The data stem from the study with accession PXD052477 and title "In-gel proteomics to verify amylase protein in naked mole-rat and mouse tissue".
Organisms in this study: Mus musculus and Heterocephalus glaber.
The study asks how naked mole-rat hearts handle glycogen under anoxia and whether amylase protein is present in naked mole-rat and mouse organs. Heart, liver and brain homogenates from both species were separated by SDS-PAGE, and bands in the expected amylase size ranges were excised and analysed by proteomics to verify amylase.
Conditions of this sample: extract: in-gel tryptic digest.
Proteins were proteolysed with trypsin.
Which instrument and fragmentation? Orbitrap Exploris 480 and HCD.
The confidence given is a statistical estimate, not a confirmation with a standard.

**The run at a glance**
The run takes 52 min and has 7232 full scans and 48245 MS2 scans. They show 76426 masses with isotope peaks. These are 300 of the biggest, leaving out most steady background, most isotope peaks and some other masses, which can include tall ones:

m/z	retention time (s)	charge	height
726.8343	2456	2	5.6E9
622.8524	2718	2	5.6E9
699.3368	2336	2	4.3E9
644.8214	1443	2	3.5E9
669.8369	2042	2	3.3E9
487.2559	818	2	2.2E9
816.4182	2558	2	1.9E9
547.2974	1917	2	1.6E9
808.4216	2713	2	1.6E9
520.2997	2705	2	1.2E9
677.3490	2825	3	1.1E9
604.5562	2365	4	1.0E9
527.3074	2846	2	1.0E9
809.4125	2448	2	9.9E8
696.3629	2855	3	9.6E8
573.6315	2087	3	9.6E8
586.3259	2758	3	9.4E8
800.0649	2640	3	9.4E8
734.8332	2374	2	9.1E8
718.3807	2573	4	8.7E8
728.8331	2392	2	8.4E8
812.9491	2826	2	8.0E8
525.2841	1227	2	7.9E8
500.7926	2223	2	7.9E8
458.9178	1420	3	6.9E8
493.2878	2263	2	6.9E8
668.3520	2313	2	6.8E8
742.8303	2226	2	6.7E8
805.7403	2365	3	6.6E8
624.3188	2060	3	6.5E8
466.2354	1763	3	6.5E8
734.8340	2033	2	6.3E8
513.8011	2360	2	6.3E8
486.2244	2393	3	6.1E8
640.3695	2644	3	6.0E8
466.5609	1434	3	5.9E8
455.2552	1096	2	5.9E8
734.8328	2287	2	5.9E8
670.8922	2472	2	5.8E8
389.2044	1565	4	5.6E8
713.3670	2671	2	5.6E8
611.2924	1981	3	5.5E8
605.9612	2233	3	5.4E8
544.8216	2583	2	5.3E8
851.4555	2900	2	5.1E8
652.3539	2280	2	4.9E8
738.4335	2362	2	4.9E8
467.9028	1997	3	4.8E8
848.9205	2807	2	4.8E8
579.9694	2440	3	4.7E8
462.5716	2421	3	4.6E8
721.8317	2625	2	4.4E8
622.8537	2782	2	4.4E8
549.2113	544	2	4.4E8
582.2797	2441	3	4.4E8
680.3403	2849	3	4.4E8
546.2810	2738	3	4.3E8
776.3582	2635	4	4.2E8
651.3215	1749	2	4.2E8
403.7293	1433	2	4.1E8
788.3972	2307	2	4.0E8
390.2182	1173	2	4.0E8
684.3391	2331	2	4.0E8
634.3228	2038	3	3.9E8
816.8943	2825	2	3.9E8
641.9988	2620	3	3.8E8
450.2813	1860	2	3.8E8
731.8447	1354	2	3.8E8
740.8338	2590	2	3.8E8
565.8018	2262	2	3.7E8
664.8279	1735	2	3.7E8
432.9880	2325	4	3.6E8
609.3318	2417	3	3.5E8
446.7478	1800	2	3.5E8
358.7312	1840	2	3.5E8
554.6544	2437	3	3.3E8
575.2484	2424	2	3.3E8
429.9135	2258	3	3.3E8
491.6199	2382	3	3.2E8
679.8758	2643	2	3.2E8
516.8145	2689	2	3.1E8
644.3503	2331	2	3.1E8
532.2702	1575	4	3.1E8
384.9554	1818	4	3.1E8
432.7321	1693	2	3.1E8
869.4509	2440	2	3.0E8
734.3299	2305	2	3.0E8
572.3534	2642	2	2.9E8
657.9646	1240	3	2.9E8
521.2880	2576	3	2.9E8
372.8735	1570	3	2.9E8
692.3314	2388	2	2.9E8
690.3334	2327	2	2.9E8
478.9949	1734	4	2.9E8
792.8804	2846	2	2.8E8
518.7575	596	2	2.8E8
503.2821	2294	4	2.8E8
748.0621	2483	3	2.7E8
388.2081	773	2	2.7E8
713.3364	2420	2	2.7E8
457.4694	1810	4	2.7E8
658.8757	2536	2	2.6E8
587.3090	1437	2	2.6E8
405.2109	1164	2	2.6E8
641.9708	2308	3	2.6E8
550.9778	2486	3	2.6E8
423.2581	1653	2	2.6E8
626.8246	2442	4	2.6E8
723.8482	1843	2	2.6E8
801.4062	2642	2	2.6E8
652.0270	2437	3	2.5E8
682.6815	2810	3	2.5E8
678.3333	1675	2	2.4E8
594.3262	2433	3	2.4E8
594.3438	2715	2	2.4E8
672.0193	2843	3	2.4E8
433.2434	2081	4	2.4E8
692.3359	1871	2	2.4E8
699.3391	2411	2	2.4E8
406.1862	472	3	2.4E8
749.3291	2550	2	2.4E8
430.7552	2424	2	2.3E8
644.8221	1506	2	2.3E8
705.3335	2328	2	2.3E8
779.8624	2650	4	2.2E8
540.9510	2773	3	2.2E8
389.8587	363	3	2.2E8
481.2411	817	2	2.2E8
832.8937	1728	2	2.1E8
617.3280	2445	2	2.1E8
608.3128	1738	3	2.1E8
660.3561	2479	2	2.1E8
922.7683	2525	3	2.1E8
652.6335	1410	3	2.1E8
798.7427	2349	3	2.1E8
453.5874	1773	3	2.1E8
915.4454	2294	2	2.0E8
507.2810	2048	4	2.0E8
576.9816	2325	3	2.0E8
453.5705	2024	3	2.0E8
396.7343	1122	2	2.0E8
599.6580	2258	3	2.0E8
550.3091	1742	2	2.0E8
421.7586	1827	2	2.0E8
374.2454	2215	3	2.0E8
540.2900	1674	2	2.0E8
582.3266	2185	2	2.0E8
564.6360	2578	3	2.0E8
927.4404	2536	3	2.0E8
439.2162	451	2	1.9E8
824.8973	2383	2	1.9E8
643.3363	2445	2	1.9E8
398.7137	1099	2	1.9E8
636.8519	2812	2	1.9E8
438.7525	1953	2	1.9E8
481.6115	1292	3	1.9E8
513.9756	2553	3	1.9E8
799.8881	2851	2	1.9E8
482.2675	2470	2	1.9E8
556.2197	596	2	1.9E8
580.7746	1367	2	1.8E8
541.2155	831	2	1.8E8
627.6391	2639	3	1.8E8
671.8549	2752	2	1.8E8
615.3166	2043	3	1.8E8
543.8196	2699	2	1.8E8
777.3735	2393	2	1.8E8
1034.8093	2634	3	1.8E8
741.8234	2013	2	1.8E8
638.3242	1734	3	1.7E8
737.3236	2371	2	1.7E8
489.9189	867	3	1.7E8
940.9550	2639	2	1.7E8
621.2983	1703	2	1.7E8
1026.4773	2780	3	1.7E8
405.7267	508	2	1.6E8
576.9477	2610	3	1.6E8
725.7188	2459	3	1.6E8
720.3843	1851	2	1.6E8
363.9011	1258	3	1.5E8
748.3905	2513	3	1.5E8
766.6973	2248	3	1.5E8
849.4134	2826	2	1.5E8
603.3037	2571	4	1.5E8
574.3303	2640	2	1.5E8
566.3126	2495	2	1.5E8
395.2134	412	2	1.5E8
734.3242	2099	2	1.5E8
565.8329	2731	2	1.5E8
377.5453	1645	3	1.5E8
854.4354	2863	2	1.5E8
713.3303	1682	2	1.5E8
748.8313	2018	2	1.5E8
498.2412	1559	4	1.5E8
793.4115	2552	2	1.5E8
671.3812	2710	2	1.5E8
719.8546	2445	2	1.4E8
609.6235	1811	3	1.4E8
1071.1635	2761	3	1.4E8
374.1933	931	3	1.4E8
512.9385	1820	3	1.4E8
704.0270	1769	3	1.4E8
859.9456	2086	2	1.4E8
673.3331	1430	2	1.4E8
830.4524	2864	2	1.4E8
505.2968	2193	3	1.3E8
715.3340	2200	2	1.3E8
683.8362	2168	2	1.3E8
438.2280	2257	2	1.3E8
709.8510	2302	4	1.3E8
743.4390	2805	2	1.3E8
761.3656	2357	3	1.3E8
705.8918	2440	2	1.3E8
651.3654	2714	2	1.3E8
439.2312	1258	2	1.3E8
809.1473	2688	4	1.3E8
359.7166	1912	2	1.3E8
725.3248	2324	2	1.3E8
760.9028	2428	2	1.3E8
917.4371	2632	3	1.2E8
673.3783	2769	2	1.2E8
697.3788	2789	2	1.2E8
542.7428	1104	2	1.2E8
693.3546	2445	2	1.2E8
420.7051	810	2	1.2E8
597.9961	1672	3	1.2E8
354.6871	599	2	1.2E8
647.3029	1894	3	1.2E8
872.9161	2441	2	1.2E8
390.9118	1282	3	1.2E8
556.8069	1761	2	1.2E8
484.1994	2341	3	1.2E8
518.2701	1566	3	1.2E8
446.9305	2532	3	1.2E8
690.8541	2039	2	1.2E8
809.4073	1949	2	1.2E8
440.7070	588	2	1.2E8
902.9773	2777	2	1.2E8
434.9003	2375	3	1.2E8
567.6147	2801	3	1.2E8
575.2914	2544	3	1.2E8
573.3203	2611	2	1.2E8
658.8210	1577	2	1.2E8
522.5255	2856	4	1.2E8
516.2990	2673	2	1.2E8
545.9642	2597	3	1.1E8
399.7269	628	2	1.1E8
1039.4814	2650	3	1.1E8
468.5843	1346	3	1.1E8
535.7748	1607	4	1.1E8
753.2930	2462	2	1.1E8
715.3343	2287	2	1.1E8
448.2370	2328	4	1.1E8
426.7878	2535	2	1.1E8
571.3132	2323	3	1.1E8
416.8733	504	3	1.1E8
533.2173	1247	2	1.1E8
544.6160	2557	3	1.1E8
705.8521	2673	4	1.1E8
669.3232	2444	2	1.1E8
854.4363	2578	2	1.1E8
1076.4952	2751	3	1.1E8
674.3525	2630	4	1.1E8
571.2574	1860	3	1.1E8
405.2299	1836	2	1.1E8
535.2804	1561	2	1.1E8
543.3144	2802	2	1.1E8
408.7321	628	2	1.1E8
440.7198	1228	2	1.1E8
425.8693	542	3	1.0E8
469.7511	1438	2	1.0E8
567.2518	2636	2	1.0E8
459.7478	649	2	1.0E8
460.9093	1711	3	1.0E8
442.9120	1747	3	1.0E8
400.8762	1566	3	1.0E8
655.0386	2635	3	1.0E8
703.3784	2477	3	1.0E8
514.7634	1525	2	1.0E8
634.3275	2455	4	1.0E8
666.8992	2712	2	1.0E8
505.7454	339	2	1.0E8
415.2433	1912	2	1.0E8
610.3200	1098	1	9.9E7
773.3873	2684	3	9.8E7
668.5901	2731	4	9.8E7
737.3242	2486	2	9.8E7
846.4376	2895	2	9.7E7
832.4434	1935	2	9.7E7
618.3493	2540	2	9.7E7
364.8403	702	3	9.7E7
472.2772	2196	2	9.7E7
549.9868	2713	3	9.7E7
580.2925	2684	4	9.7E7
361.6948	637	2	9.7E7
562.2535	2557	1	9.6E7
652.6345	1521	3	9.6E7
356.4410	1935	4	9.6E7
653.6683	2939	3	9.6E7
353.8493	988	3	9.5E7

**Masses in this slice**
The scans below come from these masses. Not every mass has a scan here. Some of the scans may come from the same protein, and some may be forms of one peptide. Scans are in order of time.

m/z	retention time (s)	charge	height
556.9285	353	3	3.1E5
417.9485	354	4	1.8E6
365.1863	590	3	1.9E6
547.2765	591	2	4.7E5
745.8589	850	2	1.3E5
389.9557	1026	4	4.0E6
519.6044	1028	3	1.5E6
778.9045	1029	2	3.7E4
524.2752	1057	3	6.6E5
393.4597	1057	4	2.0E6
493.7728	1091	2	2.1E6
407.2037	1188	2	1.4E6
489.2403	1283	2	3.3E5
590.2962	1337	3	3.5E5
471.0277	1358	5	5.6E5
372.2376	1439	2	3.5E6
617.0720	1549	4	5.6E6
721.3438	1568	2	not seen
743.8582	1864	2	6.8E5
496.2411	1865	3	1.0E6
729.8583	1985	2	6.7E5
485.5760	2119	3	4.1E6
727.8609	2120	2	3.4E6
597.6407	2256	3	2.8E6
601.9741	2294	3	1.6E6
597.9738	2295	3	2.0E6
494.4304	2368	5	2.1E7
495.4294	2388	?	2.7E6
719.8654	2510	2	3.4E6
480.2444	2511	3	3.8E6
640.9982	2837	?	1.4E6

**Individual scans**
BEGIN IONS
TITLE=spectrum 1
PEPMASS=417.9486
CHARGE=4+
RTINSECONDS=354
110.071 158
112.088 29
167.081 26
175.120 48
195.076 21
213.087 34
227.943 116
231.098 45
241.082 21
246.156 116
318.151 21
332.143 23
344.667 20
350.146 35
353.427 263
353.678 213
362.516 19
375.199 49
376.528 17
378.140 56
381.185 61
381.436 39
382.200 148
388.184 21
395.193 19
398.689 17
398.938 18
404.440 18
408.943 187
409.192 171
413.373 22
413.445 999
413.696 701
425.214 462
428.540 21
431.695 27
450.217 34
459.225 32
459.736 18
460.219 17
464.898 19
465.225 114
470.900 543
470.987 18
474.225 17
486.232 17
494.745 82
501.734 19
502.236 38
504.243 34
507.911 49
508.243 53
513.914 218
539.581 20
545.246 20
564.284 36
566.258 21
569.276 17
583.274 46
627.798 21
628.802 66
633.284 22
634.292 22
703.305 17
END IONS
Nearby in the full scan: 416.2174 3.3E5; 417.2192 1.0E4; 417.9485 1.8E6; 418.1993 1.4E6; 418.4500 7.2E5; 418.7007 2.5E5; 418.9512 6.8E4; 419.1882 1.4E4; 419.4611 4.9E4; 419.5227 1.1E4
ID: EEHERAQREEEAR
Est. probability: 99%
Annotation: 110.071 (immonium H); 112.088 (immonium R-17); 175.120 (y1); 231.098 (a2); 241.082 (b2-18); 246.156 (y2); 332.143 (b5-18^2+); 353.427 (y11^4+); 353.678 (y11^4+ isotope); 375.199 (y3); 378.140 (b3-18); 382.200 (y9^3+); 395.193 (y6^2+); 413.445 (prec-18^4+); 413.696 (prec-17^4+); 425.214 (y10^3+); 431.695 (b7-18^2+); 450.217 (y7-18^2+); 459.225 (y7^2+); 470.900 (y11^3+); 486.232 (y4-18); 494.745 (y8^2+); 504.243 (y4); 513.914 (y12^3+); 564.284 (y9-17^2+); 583.274 (b9^2+); 628.802 (y10-17^2+); 633.284 (y5); 703.305 (b11-18^2+)

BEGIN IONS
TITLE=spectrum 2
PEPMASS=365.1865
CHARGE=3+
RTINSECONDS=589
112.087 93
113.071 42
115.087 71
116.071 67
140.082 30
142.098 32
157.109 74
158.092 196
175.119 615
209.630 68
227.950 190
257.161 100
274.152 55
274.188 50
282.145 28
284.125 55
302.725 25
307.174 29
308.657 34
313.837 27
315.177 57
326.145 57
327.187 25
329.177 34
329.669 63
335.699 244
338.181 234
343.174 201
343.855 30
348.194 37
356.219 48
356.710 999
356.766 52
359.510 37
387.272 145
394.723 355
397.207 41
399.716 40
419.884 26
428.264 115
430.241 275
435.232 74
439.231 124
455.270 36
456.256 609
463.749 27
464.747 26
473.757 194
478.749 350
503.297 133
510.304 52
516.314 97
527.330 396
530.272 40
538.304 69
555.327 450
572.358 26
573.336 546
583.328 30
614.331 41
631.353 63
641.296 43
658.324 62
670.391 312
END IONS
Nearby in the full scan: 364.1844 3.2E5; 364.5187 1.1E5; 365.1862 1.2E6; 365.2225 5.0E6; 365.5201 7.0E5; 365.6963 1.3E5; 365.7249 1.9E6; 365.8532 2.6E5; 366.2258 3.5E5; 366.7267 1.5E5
ID: M(+15.99)SALQESRR
Est. probability: 99%
Annotation: 112.087 (immonium R-17); 157.109 (y1-18); 158.092 (y1-17); 175.119 (y1); 209.630 (y3^2+); 274.152 (y4^2+); 329.177 (y5-18^2+); 329.669 (y5-17^2+); 338.181 (y5^2+); 343.855 (prec-64^3+); 359.510 (prec-17^3+); 394.723 (y6^2+); 430.241 (y7^2+); 473.757 (y8^2+); 530.272 (y4-17); 658.324 (y5-17)

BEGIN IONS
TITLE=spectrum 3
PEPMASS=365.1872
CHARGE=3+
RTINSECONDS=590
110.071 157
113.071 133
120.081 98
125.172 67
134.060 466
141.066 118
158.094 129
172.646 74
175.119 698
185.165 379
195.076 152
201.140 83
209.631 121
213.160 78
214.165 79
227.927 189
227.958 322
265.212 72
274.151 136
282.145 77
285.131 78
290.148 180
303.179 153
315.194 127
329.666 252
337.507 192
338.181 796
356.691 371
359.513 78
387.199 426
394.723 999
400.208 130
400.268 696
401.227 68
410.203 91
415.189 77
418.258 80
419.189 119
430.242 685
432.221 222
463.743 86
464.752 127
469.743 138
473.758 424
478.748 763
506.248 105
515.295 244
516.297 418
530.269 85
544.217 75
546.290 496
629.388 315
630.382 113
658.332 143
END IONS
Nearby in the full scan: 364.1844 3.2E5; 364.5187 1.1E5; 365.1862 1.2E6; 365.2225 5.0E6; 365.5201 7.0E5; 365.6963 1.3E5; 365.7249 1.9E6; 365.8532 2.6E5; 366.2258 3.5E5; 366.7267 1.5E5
Same precursor as scan 2 and at about the same time. Recurring here: scan 2's y1, y3^2+, y4^2+, y5^2+, y6^2+, y7^2+ and y8^2+.
ID: M(+15.99)SALQESRR
Est. probability: 99%
Annotation: 158.094 (y1-17); 175.119 (y1); 209.631 (y3^2+); 274.151 (y4^2+); 329.666 (y5-17^2+); 338.181 (y5^2+); 359.513 (prec-17^3+); 394.723 (y6^2+); 401.227 (y3-17); 418.258 (y3); 430.242 (y7^2+); 464.752 (y8-18^2+); 473.758 (y8^2+); 530.269 (y4-17); 658.332 (y5-17)

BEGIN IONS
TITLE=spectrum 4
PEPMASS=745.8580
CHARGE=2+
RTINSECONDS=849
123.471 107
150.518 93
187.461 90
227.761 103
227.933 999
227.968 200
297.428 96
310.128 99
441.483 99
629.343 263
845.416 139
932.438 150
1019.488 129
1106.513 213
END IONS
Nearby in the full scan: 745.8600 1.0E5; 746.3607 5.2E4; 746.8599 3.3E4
ID: LAAESSSSQ(+0.98)PTQQR
Est. probability: 85%
Next best: something unlisted (15%)
Annotation: 629.343 (y5); 845.416 (y7); 932.438 (y8); 1019.488 (y9); 1106.513 (y10)

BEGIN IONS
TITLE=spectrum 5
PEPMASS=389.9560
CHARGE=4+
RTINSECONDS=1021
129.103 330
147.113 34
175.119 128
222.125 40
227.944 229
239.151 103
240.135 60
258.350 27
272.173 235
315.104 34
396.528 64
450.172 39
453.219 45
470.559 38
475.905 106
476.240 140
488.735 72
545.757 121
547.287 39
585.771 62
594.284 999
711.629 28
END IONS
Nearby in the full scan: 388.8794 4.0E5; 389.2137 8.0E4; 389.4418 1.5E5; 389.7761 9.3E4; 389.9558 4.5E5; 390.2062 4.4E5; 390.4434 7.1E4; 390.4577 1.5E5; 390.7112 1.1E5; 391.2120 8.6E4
ID: LQKPNAAIRDC(+57.02)DR
Est. probability: 99%
Annotation: 175.119 (y1); 396.528 (y10^3+); 450.172 (y3); 453.219 (y7^2+); 488.735 (y8^2+); 545.757 (y9^2+); 585.771 (y10-17^2+); 594.284 (y10^2+)

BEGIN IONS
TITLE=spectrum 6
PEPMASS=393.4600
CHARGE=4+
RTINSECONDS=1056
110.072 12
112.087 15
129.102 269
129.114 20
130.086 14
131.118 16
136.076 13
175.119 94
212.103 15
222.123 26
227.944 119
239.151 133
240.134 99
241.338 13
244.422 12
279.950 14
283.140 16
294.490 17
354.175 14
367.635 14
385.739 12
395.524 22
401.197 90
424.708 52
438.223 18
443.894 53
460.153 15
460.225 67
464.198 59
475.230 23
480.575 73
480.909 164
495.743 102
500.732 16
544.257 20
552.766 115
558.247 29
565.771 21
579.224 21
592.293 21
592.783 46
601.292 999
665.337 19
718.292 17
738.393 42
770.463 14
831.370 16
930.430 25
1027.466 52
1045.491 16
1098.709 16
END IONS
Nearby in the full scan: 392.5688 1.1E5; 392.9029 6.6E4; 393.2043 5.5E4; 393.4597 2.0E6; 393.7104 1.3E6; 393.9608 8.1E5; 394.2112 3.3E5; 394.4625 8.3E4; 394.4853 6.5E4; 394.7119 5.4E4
ID: none found

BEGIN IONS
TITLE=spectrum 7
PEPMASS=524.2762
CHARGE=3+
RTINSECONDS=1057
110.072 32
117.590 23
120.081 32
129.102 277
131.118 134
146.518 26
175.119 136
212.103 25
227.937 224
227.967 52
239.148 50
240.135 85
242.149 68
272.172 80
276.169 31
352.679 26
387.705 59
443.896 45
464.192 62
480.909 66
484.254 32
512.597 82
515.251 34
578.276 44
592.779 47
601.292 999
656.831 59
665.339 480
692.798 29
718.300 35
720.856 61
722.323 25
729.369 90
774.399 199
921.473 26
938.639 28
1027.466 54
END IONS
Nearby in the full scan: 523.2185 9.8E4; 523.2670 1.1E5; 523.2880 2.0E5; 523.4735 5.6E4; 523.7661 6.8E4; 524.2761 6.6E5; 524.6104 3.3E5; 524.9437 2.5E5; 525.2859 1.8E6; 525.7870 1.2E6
ID: LQKPNAAIRDC(+71.04)DR
Est. probability: 40%
Next best: something unlisted (60%)
Annotation: 175.119 (y1); 212.103 (internal-PN); 242.149 (b2); 443.896 (y11^3+); 464.192 (y3); 592.779 (y10-17^2+); 601.292 (y10^2+); 656.831 (y11-17^2+); 665.339 (y11^2+); 718.300 (y5-17); 720.856 (y12-17^2+); 729.369 (y12^2+)

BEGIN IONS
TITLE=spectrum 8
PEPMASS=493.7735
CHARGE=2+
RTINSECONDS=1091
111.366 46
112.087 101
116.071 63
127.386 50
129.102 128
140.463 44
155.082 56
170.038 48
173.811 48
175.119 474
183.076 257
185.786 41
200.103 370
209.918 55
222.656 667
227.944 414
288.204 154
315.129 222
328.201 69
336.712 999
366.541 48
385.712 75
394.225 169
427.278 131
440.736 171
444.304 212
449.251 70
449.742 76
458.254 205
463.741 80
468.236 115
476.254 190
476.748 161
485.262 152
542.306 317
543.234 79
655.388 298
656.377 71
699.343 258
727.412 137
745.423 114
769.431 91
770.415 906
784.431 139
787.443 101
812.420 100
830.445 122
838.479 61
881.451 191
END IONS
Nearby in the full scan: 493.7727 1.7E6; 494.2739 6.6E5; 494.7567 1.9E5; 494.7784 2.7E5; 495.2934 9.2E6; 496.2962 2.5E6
ID: AQDLDRIR
Est. probability: 99%
Annotation: 112.087 (immonium R-17); 175.119 (y1); 183.076 (b2-17); 200.103 (b2); 288.204 (y2); 315.129 (b3); 328.201 (y5-17^2+); 336.712 (y5^2+); 385.712 (y6-17^2+); 394.225 (y6^2+); 427.278 (y3-17); 444.304 (y3); 449.251 (y7-18^2+); 449.742 (y7-17^2+); 458.254 (y7^2+); 485.262 (prec-17^2+); 542.306 (y4-17); 655.388 (y5-17); 699.343 (b6); 769.431 (y6-18); 770.415 (y6-17); 784.431 (a7); 787.443 (y6); 812.420 (b7)

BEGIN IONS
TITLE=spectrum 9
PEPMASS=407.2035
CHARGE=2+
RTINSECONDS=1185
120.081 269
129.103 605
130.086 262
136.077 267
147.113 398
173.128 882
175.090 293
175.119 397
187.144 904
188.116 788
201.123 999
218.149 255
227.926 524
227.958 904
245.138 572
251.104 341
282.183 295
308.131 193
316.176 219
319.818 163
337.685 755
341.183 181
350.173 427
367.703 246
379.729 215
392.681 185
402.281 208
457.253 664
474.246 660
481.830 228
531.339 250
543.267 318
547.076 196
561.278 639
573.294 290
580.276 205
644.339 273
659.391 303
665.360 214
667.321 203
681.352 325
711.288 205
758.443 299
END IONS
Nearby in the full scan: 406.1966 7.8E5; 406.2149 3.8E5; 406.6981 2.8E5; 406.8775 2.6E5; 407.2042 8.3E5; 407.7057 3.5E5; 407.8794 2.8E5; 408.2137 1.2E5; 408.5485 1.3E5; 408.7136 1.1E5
ID: unknown

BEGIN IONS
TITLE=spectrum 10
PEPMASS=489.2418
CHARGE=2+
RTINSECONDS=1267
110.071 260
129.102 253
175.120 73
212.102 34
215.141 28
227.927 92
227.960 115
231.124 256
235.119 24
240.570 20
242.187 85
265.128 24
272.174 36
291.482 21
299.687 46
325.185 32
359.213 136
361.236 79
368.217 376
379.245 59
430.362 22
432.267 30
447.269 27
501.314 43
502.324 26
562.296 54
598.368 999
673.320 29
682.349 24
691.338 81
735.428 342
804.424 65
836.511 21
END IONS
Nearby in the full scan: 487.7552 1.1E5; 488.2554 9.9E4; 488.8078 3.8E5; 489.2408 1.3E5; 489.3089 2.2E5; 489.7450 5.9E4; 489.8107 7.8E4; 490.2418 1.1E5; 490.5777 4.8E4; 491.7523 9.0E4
ID: (+42.01)-MIEDSGKR
Est. probability: 90%
Annotation: 175.120 (y1); 447.269 (y4); 562.296 (y5); 691.338 (y6); 804.424 (y7)

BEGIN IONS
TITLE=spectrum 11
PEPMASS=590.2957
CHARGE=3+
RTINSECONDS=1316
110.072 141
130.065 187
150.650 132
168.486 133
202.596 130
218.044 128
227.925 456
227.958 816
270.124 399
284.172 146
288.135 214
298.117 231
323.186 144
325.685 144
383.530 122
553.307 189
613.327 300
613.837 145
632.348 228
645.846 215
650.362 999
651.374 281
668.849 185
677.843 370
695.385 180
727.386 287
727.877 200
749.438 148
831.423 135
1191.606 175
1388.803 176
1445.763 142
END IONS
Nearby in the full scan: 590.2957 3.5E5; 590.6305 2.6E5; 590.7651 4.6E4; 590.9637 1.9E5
ID: EWVESM(+15.99)GGKVPPATHK
Est. probability: 90%
Annotation: 110.072 (immonium H); 284.172 (y2); 288.135 (a2); 298.117 (b2-18); 325.685 (y6^2+); 553.307 (y5); 613.327 (y12^2+); 632.348 (y6-18); 645.846 (y13-64^2+); 650.362 (y6); 668.849 (y13-18^2+); 677.843 (y13^2+); 727.386 (y14^2+); 749.438 (y7)

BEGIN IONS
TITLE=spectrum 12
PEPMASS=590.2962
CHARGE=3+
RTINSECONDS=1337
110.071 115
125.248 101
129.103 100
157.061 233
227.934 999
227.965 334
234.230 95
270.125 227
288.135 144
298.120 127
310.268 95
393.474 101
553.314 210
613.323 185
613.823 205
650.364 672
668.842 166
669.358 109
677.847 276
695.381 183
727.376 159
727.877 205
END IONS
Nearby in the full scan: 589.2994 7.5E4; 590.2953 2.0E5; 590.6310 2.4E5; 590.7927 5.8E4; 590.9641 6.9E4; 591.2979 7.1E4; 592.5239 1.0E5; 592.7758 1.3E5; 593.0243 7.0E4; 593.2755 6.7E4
The same precursor as scan 11 and at about the same time. Recurring here: that scan's y5, y6, y12^2+, y13^2+ and y14^2+.
ID: EWVESM(+15.99)GGKVPPATHK
Est. probability: 90%
Annotation: 110.071 (immonium H); 129.103 (y1-18); 288.135 (a2); 298.120 (b2-18); 553.314 (y5); 613.323 (y12^2+); 613.823 (y12^2+ isotope); 650.364 (y6); 668.842 (y13-18^2+); 677.847 (y13^2+); 695.381 (y14-64^2+); 727.376 (y14^2+); 727.877 (y14^2+ isotope)

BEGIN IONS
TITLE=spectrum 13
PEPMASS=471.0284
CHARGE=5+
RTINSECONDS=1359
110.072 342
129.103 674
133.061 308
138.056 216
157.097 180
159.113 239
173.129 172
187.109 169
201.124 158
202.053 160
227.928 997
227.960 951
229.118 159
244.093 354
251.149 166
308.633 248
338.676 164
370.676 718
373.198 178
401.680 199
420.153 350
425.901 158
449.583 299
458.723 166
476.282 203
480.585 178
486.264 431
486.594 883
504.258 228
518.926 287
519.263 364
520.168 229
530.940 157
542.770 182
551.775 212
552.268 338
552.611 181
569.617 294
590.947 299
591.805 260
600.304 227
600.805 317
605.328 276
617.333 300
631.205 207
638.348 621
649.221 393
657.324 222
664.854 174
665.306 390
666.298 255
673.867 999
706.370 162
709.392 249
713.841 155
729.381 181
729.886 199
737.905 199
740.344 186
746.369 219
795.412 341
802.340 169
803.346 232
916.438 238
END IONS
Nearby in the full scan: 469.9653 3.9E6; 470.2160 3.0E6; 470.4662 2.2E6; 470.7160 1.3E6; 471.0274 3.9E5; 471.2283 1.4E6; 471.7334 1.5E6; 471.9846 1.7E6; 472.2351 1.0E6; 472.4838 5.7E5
ID: no peptide assigned

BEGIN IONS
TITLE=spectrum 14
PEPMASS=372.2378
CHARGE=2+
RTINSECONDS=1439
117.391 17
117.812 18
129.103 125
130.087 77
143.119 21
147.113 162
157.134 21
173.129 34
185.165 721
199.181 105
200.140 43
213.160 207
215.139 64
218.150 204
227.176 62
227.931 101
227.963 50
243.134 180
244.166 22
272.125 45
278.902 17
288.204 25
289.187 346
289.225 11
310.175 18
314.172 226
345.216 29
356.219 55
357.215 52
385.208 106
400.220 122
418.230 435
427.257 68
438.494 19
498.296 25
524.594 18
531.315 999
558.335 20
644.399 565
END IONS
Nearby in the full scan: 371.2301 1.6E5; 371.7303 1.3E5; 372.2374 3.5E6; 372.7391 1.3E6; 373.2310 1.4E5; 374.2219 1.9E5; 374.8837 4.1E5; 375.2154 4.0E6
ID: VLIEAAK
Est. probability: 99%
Annotation: 129.103 (y1-18); 130.087 (y1-17); 147.113 (y1); 185.165 (a2); 199.181 (internal-LI-28); 200.140 (y2-18); 213.160 (b2); 215.139 (internal-IE-28); 218.150 (y2); 227.176 (internal-LI); 243.134 (internal-IE); 272.125 (internal-EAA); 289.187 (y3); 314.172 (internal-IEA); 356.219 (internal-LIE); 385.208 (internal-IEAA); 400.220 (y4-18); 418.230 (y4); 427.257 (internal-LIEA); 531.315 (y5); 644.399 (y6)

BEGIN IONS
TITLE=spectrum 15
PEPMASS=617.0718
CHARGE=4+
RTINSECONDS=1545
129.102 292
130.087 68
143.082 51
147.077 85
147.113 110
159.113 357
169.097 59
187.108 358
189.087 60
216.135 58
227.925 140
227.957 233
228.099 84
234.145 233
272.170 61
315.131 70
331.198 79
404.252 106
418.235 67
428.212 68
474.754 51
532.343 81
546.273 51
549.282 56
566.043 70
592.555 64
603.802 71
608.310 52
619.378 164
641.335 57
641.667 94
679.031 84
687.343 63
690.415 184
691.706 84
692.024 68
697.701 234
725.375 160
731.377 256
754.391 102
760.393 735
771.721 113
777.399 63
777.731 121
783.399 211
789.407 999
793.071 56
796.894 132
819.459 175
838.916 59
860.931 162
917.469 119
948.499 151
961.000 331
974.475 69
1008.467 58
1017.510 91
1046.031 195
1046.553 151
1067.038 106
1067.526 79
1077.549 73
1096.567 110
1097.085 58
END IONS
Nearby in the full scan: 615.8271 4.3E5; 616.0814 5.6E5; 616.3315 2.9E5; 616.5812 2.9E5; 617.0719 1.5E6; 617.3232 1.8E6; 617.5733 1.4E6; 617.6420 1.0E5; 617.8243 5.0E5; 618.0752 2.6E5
ID: no confident match

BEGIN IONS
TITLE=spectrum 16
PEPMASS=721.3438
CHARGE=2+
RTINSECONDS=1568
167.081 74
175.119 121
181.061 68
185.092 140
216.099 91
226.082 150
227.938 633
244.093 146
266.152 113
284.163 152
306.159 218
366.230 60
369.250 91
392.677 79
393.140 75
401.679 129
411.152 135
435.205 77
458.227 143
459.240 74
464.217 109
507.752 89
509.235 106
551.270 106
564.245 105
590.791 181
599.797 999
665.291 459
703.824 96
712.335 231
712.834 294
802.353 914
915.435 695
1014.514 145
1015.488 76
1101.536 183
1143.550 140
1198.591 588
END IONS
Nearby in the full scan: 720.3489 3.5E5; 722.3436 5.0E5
ID: QDPSVLHTEEMR
Est. probability: 99%
Annotation: 167.081 (internal-PS-18); 175.119 (y1); 185.092 (internal-PS); 216.099 (a2); 226.082 (b2-18); 244.093 (b2); 266.152 (internal-PSV-18); 284.163 (internal-PSV); 306.159 (y2); 392.677 (y6-18^2+); 401.679 (y6^2+); 411.152 (b4-17); 435.205 (y3); 458.227 (y7^2+); 507.752 (y8^2+); 509.235 (b5-18); 551.270 (y9^2+); 564.245 (y4); 590.791 (y10-18^2+); 599.797 (y10^2+); 665.291 (y5); 712.335 (prec-18^2+); 712.834 (prec-17^2+); 802.353 (y6); 915.435 (y7); 1014.514 (y8); 1101.536 (y9); 1198.591 (y10)

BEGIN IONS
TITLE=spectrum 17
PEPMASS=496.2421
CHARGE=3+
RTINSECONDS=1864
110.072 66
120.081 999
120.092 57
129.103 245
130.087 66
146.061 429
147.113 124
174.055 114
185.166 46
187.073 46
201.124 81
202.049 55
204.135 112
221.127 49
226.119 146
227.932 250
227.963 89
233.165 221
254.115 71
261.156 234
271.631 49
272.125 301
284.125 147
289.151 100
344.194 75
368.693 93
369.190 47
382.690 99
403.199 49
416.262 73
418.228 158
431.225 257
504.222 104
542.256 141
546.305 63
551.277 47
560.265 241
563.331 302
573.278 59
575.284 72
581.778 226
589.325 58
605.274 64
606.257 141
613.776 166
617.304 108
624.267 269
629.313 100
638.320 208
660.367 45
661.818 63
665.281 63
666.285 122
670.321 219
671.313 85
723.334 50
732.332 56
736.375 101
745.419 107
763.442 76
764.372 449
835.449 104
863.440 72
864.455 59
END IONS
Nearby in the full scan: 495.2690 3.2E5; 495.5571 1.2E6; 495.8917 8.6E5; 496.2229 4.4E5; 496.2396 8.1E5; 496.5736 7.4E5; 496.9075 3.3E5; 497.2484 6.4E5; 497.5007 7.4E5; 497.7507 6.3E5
ID: FLREW(+31.99)VESM(+15.99)GGK
Est. probability: 90%
Annotation: 120.081 (immonium F); 129.103 (y1-18); 130.087 (y1-17); 147.113 (y1); 204.135 (y2); 233.165 (a2); 261.156 (b2); 344.194 (y4-64); 382.690 (b5^2+); 431.225 (y5-64); 504.222 (internal-REW(+31.99)); 546.305 (b4); 560.265 (y6-64); 605.274 (b9-17^2+); 606.257 (y6-18); 613.776 (b9^2+); 617.304 (internal-LREW(+31.99)); 624.267 (y6); 638.320 (y11-64^2+); 670.321 (y11^2+); 723.334 (y7); 736.375 (a5); 764.372 (b5); 835.449 (a6); 863.440 (b6)

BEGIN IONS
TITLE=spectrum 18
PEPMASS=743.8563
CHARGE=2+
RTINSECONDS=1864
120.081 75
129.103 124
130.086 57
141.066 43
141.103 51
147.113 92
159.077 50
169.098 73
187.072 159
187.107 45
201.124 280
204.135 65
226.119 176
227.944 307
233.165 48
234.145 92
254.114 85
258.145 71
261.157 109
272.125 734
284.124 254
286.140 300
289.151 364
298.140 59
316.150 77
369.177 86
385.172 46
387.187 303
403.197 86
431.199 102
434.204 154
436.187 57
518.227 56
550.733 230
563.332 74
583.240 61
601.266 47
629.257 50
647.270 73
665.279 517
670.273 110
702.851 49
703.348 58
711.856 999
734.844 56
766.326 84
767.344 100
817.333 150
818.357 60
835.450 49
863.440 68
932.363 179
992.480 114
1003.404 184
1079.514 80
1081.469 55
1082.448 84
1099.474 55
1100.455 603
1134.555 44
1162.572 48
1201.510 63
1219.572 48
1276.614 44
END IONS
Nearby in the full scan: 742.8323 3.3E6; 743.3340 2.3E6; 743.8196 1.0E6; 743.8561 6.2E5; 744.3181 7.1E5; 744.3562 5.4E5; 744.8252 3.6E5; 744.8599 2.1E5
ID: FLREW(+31.99)VESM(+15.99)GGK
Est. probability: 35%
Next best: something unlisted (65%)
Annotation: 120.081 (immonium F); 129.103 (y1-18); 130.086 (y1-17); 147.113 (y1); 187.107 (y2-17); 204.135 (y2); 233.165 (a2); 261.157 (b2); 711.856 (prec-64^2+); 734.844 (prec-18^2+); 835.450 (a6); 863.440 (b6); 992.480 (b7); 1079.514 (b8); 1219.572 (b10-64)

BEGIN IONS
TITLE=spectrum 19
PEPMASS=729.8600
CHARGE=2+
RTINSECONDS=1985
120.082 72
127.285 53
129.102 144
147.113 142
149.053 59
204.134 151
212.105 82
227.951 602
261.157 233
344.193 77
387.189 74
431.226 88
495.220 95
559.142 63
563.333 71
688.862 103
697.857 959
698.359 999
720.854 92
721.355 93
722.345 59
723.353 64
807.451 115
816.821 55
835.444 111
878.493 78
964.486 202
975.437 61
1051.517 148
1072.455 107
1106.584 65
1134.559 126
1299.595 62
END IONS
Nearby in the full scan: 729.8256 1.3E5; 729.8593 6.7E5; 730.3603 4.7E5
Relative to scan 17, this peptide measures about 28.00 Da lighter. The peaks in common include scan 17's b2, y1 and y2. Shifted by that mass: that scan's b6 to 835.444.
ID: FLREW(+3.99)VESM(+15.99)GGK
Est. probability: 80%
Next best: something unlisted (20%)
Annotation: 120.082 (immonium F); 129.102 (y1-18); 147.113 (y1); 204.134 (y2); 261.157 (b2); 344.193 (y4-64); 431.226 (y5-64); 495.220 (y5); 697.857 (prec-64^2+); 698.359 (prec-64^2+ isotope); 720.854 (prec-18^2+); 721.355 (prec-18^2+ isotope); 807.451 (a6); 835.444 (b6); 964.486 (b7); 1051.517 (b8); 1134.559 (b9-64)

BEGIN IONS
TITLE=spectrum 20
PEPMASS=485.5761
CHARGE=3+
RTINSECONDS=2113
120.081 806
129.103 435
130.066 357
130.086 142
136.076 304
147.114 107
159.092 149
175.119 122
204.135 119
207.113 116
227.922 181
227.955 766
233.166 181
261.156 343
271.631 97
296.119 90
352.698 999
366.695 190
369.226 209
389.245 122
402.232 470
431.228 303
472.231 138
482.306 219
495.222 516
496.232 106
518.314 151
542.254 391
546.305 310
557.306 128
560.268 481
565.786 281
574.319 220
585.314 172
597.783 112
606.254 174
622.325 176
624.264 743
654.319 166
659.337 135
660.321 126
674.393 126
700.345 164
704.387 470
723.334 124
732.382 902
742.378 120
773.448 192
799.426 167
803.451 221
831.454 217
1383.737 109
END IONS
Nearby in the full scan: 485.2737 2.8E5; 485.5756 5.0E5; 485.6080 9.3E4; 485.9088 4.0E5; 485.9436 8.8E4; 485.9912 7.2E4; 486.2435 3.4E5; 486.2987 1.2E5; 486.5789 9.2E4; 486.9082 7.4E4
Against scan 17, this peptide measures about 32.00 Da lighter. Recurring here: scan 17's b2, b4, y1, y2, y6 and y7. Moved by the same mass, divided by the ion's charge: that scan's b5 to 732.382, b5^2+ to 366.695, b6 to 831.454, b9^2+ to 597.783, y11^2+ to 654.319.
ID: FLREWVESM(+15.99)GGK
Est. probability: 99%
Annotation: 120.081 (immonium F); 129.103 (y1-18); 130.086 (y1-17); 147.114 (y1); 159.092 (immonium W); 204.135 (y2); 233.166 (a2); 261.156 (b2); 366.695 (b5^2+); 431.228 (y5-64); 472.231 (b7-17^2+); 495.222 (y5); 546.305 (b4); 560.268 (y6-64); 585.314 (internal-LREW); 597.783 (b9^2+); 606.254 (y6-18); 622.325 (y11-64^2+); 624.264 (y6); 654.319 (y11^2+); 659.337 (y7-64); 704.387 (a5); 723.334 (y7); 732.382 (b5); 803.451 (a6); 831.454 (b6)

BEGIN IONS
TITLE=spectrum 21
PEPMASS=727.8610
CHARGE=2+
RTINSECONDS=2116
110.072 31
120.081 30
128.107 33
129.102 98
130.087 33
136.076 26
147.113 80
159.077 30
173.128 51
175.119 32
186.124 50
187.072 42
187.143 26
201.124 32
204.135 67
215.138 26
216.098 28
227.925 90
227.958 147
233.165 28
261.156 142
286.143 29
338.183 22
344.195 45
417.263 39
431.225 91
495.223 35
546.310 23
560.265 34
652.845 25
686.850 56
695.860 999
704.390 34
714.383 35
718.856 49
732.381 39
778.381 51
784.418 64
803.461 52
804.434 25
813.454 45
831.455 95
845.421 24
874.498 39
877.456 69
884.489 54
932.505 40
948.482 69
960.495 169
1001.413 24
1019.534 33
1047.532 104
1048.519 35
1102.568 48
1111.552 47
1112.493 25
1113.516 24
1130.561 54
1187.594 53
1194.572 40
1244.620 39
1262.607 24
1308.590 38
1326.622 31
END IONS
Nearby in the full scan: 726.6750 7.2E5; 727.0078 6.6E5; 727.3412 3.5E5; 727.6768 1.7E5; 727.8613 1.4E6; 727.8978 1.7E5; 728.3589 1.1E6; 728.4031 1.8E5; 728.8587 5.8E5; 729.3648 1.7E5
Same neutral mass as scan 20, in a different charge state and at about the same time. Recurring here: scan 20's b2, b4, b5, b6, y1, y2 and y5.
ID: FLREWVESM(+15.99)GGK
Est. probability: 99%
Annotation: 120.081 (immonium F); 129.102 (y1-18); 130.087 (y1-17); 147.113 (y1); 186.124 (y2-18); 204.135 (y2); 233.165 (a2); 261.156 (b2); 344.195 (y4-64); 417.263 (b3); 431.225 (y5-64); 495.223 (y5); 546.310 (b4); 560.265 (y6-64); 695.860 (prec-64^2+); 704.390 (a5); 714.383 (b5-18); 718.856 (prec-18^2+); 732.381 (b5); 803.461 (a6); 813.454 (b6-18); 831.455 (b6); 845.421 (y8-64); 932.505 (a7); 960.495 (b7); 1019.534 (a8); 1047.532 (b8); 1130.561 (y10-64); 1187.594 (b10-64); 1194.572 (b9); 1308.590 (b11)

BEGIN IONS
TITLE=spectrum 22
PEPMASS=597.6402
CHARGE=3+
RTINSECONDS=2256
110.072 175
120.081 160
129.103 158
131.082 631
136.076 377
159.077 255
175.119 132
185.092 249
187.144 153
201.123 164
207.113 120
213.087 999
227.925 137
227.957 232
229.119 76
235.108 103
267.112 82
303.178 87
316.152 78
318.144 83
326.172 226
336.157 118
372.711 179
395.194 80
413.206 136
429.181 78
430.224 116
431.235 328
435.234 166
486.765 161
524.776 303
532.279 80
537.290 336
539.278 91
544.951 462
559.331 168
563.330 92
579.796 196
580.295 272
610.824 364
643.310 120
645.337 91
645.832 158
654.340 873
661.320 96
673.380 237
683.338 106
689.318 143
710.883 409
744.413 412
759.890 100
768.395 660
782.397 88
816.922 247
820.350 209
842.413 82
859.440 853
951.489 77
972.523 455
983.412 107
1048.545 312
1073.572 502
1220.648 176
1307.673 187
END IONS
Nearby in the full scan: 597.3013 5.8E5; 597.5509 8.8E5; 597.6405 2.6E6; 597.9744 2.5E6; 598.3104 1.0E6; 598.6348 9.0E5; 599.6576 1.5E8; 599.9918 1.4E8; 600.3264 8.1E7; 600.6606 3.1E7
ID: SAPDISFTIDANKQQR
Est. probability: 99%
Annotation: 120.081 (immonium F); 131.082 (a2); 159.077 (b2); 175.119 (y1); 185.092 (internal-PD-28); 201.123 (internal-IS); 207.113 (internal-SF-28); 213.087 (internal-PD); 229.119 (internal-DI); 235.108 (internal-SF); 303.178 (y2); 316.152 (internal-DIS); 318.144 (internal-SFT-18); 326.172 (internal-PDI); 336.157 (internal-SFT); 372.711 (y6^2+); 413.206 (internal-PDIS); 430.224 (y7^2+); 431.235 (y3); 486.765 (y8^2+); 537.290 (y9^2+); 544.951 (y14^3+); 559.331 (y4); 610.824 (y10^2+); 645.337 (y11-18^2+); 645.832 (y11-17^2+); 654.340 (y11^2+); 661.320 (internal-PDISFT); 673.380 (y5); 710.883 (y12^2+); 744.413 (y6); 759.890 (y13-17^2+); 768.395 (y13^2+); 816.922 (y14^2+); 842.413 (y7-17); 859.440 (y7); 972.523 (y8); 1073.572 (y9); 1220.648 (y10); 1307.673 (y11)

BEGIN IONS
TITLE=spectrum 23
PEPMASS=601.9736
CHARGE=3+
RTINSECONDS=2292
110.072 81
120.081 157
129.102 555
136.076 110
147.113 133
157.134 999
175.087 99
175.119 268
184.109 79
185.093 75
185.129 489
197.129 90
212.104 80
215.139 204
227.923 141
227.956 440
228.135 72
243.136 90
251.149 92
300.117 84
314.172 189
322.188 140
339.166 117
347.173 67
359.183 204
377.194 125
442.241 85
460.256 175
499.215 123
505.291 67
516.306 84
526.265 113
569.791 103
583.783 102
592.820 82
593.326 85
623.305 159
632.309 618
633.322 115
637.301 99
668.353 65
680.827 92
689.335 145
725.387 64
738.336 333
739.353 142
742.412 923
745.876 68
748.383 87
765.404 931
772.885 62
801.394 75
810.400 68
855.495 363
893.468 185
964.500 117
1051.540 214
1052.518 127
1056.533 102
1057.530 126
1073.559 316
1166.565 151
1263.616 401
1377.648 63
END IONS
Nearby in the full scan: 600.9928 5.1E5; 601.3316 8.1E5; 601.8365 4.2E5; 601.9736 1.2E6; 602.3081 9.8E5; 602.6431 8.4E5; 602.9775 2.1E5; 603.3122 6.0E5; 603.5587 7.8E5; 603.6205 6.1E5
ID: AIEINPDSAQPYKW(+15.99)R
Est. probability: 90%
Annotation: 136.076 (immonium Y); 157.134 (a2); 175.119 (y1); 184.109 (internal-NP-28); 185.129 (b2); 212.104 (internal-NP); 215.139 (internal-IE-28); 228.135 (internal-IN); 243.136 (internal-IE); 300.117 (internal-PDS); 314.172 (b3); 359.183 (y2-18); 377.194 (y2); 499.215 (internal-PDSAQ); 505.291 (y3); 526.265 (y8^2+); 583.783 (y9^2+); 623.305 (y10-18^2+); 632.309 (y10^2+); 668.353 (y4); 680.827 (y11-17^2+); 689.335 (y11^2+); 745.876 (y12^2+); 748.383 (y5-17); 765.404 (y5); 801.394 (y13-18^2+); 810.400 (y13^2+); 893.468 (y6); 964.500 (y7); 1051.540 (y8); 1166.565 (y9); 1263.616 (y10); 1377.648 (y11)

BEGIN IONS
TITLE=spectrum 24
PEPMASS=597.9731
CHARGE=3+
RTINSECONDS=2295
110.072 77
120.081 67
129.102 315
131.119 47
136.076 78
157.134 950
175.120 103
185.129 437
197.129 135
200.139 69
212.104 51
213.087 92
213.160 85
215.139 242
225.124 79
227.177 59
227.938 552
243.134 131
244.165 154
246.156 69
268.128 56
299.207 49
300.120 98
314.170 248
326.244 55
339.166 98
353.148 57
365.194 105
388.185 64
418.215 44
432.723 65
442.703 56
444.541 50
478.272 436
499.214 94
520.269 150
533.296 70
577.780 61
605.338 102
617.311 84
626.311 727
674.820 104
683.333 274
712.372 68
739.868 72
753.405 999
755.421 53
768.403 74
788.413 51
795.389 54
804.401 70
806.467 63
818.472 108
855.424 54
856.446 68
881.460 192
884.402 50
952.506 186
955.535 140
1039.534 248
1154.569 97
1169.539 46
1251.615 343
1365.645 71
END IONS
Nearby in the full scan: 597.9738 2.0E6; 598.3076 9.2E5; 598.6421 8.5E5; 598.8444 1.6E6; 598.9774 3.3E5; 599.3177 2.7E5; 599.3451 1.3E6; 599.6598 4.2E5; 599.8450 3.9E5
Relative to scan 23, this peptide measures about 12.00 Da lighter. The peaks in common include scan 23's b2, b3 and y1. Moved by the same mass: that scan's y2 to 365.194, y5 to 753.405, y6 to 881.460, y7 to 952.506, y8 to 1039.534.
ID: AIEINPDSAQPYKW(+3.99)R
Est. probability: 90%
Annotation: 136.076 (immonium Y); 157.134 (a2); 175.120 (y1); 185.129 (b2); 212.104 (internal-NP); 213.087 (internal-PD); 215.139 (internal-IE-28); 225.124 (internal-IE-18); 243.134 (internal-IE); 300.120 (internal-PDS); 314.170 (b3); 365.194 (y2); 432.723 (y6-17^2+); 499.214 (internal-PDSAQ); 520.269 (y8^2+); 577.780 (y9^2+); 617.311 (y10-18^2+); 626.311 (y10^2+); 674.820 (y11-17^2+); 683.333 (y11^2+); 739.868 (y12^2+); 753.405 (y5); 795.389 (y13-18^2+); 804.401 (y13^2+); 881.460 (y6); 952.506 (y7); 1039.534 (y8); 1154.569 (y9); 1251.615 (y10); 1365.645 (y11)

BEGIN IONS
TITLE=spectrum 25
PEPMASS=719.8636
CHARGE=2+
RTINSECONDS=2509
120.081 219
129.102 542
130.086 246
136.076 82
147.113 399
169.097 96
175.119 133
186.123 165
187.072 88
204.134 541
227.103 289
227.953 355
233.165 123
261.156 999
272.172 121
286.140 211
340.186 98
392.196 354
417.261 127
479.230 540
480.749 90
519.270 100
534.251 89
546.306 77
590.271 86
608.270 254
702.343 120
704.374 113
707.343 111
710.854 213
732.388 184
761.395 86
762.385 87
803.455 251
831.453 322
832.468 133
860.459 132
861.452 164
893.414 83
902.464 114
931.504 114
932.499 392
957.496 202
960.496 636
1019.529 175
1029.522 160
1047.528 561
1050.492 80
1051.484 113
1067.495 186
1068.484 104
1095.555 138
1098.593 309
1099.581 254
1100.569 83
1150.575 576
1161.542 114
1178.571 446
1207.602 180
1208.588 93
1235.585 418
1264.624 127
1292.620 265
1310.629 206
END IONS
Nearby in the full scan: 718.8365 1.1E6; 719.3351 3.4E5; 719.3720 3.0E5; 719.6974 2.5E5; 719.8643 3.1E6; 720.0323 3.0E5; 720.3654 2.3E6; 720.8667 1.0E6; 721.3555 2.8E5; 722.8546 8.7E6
Compared with scan 20, the neutral mass is about 15.99 Da lighter. Recurring here: that scan's b2, b4, b5, b6, y1 and y2. Moved by the same mass: that scan's y5 to 479.230, y6 to 608.270, y7 to 707.343.
ID: FLREWVESMGGK
Est. probability: 99%
Annotation: 120.081 (immonium F); 129.102 (y1-18); 130.086 (y1-17); 147.113 (y1); 186.123 (y2-18); 204.134 (y2); 233.165 (a2); 261.156 (b2); 392.196 (y4); 417.261 (b3); 479.230 (y5); 480.749 (b7^2+); 546.306 (b4); 590.271 (y6-18); 608.270 (y6); 707.343 (y7); 710.854 (prec-18^2+); 732.388 (b5); 803.455 (a6); 831.453 (b6); 893.414 (y8); 932.499 (a7); 960.496 (b7); 1019.529 (a8); 1029.522 (b8-18); 1047.528 (b8); 1150.575 (a9); 1161.542 (b9-17); 1178.571 (b9); 1207.602 (a10); 1235.585 (b10); 1264.624 (a11); 1292.620 (b11)

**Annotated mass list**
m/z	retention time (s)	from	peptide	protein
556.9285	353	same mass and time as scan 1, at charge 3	EEHERAQREEEAR	St13
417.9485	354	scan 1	EEHERAQREEEAR	St13
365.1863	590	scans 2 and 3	M(+15.99)SALQESRR	Dtna (or a close relative)
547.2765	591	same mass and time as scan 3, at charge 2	M(+15.99)SALQESRR	Dtna (or a close relative)
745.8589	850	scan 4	LAAESSSSQ(+0.98)PTQQR	Dtna
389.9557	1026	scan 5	LQKPNAAIRDC(+57.02)DR	St13
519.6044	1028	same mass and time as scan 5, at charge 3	LQKPNAAIRDC(+57.02)DR	St13
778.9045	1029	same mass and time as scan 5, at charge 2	LQKPNAAIRDC(+57.02)DR	St13
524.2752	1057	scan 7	LQKPNAAIRDC(+71.04)DR (only a guess)	St13, if the peptide is right
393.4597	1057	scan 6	unassigned	-
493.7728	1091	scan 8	AQDLDRIR	Dtna
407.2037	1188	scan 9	unassigned	-
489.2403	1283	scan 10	(+42.01)-MIEDSGKR	Dtna
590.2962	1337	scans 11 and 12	EWVESM(+15.99)GGKVPPATHK	St13
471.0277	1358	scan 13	unassigned	-
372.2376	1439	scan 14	VLIEAAK	Ctnna1 (or a close relative)
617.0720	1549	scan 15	unassigned	-
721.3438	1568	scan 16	QDPSVLHTEEMR	St13
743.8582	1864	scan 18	FLREW(+31.99)VESM(+15.99)GGK (only a guess)	St13, if the peptide is right
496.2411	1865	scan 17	FLREW(+31.99)VESM(+15.99)GGK	St13
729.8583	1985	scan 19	FLREW(+3.99)VESM(+15.99)GGK (uncertain)	St13, if the peptide is right
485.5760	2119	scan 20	FLREWVESM(+15.99)GGK	St13
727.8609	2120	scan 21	FLREWVESM(+15.99)GGK	St13
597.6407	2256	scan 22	SAPDISFTIDANKQQR	Dtna
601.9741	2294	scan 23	AIEINPDSAQPYKW(+15.99)R	St13
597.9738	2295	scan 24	AIEINPDSAQPYKW(+3.99)R	St13
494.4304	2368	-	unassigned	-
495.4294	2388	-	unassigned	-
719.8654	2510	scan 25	FLREWVESMGGK	St13
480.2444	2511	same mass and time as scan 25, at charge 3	FLREWVESMGGK	St13
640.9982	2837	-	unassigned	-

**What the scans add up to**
- Scans 1, 5, 11, 12, 16, 17, 20, 21, 23, 24 and 25: 6 peptides of Hsc70-interacting protein (St13, Q99L47, Mus musculus). These scans cover residues 18-48, 160-187 and 258-270 of its 371 residues. Scans 7, 18 and 19 may belong here too.
- Scans 2, 3, 4, 8, 10 and 22: 5 peptides of Dystrobrevin alpha (Dtna, Q9D2N4, Mus musculus). These scans cover residues 1-8, 24-31, 441-470 and 529-537 of its 746 residues. 1 of the peptides could also come from a close relative.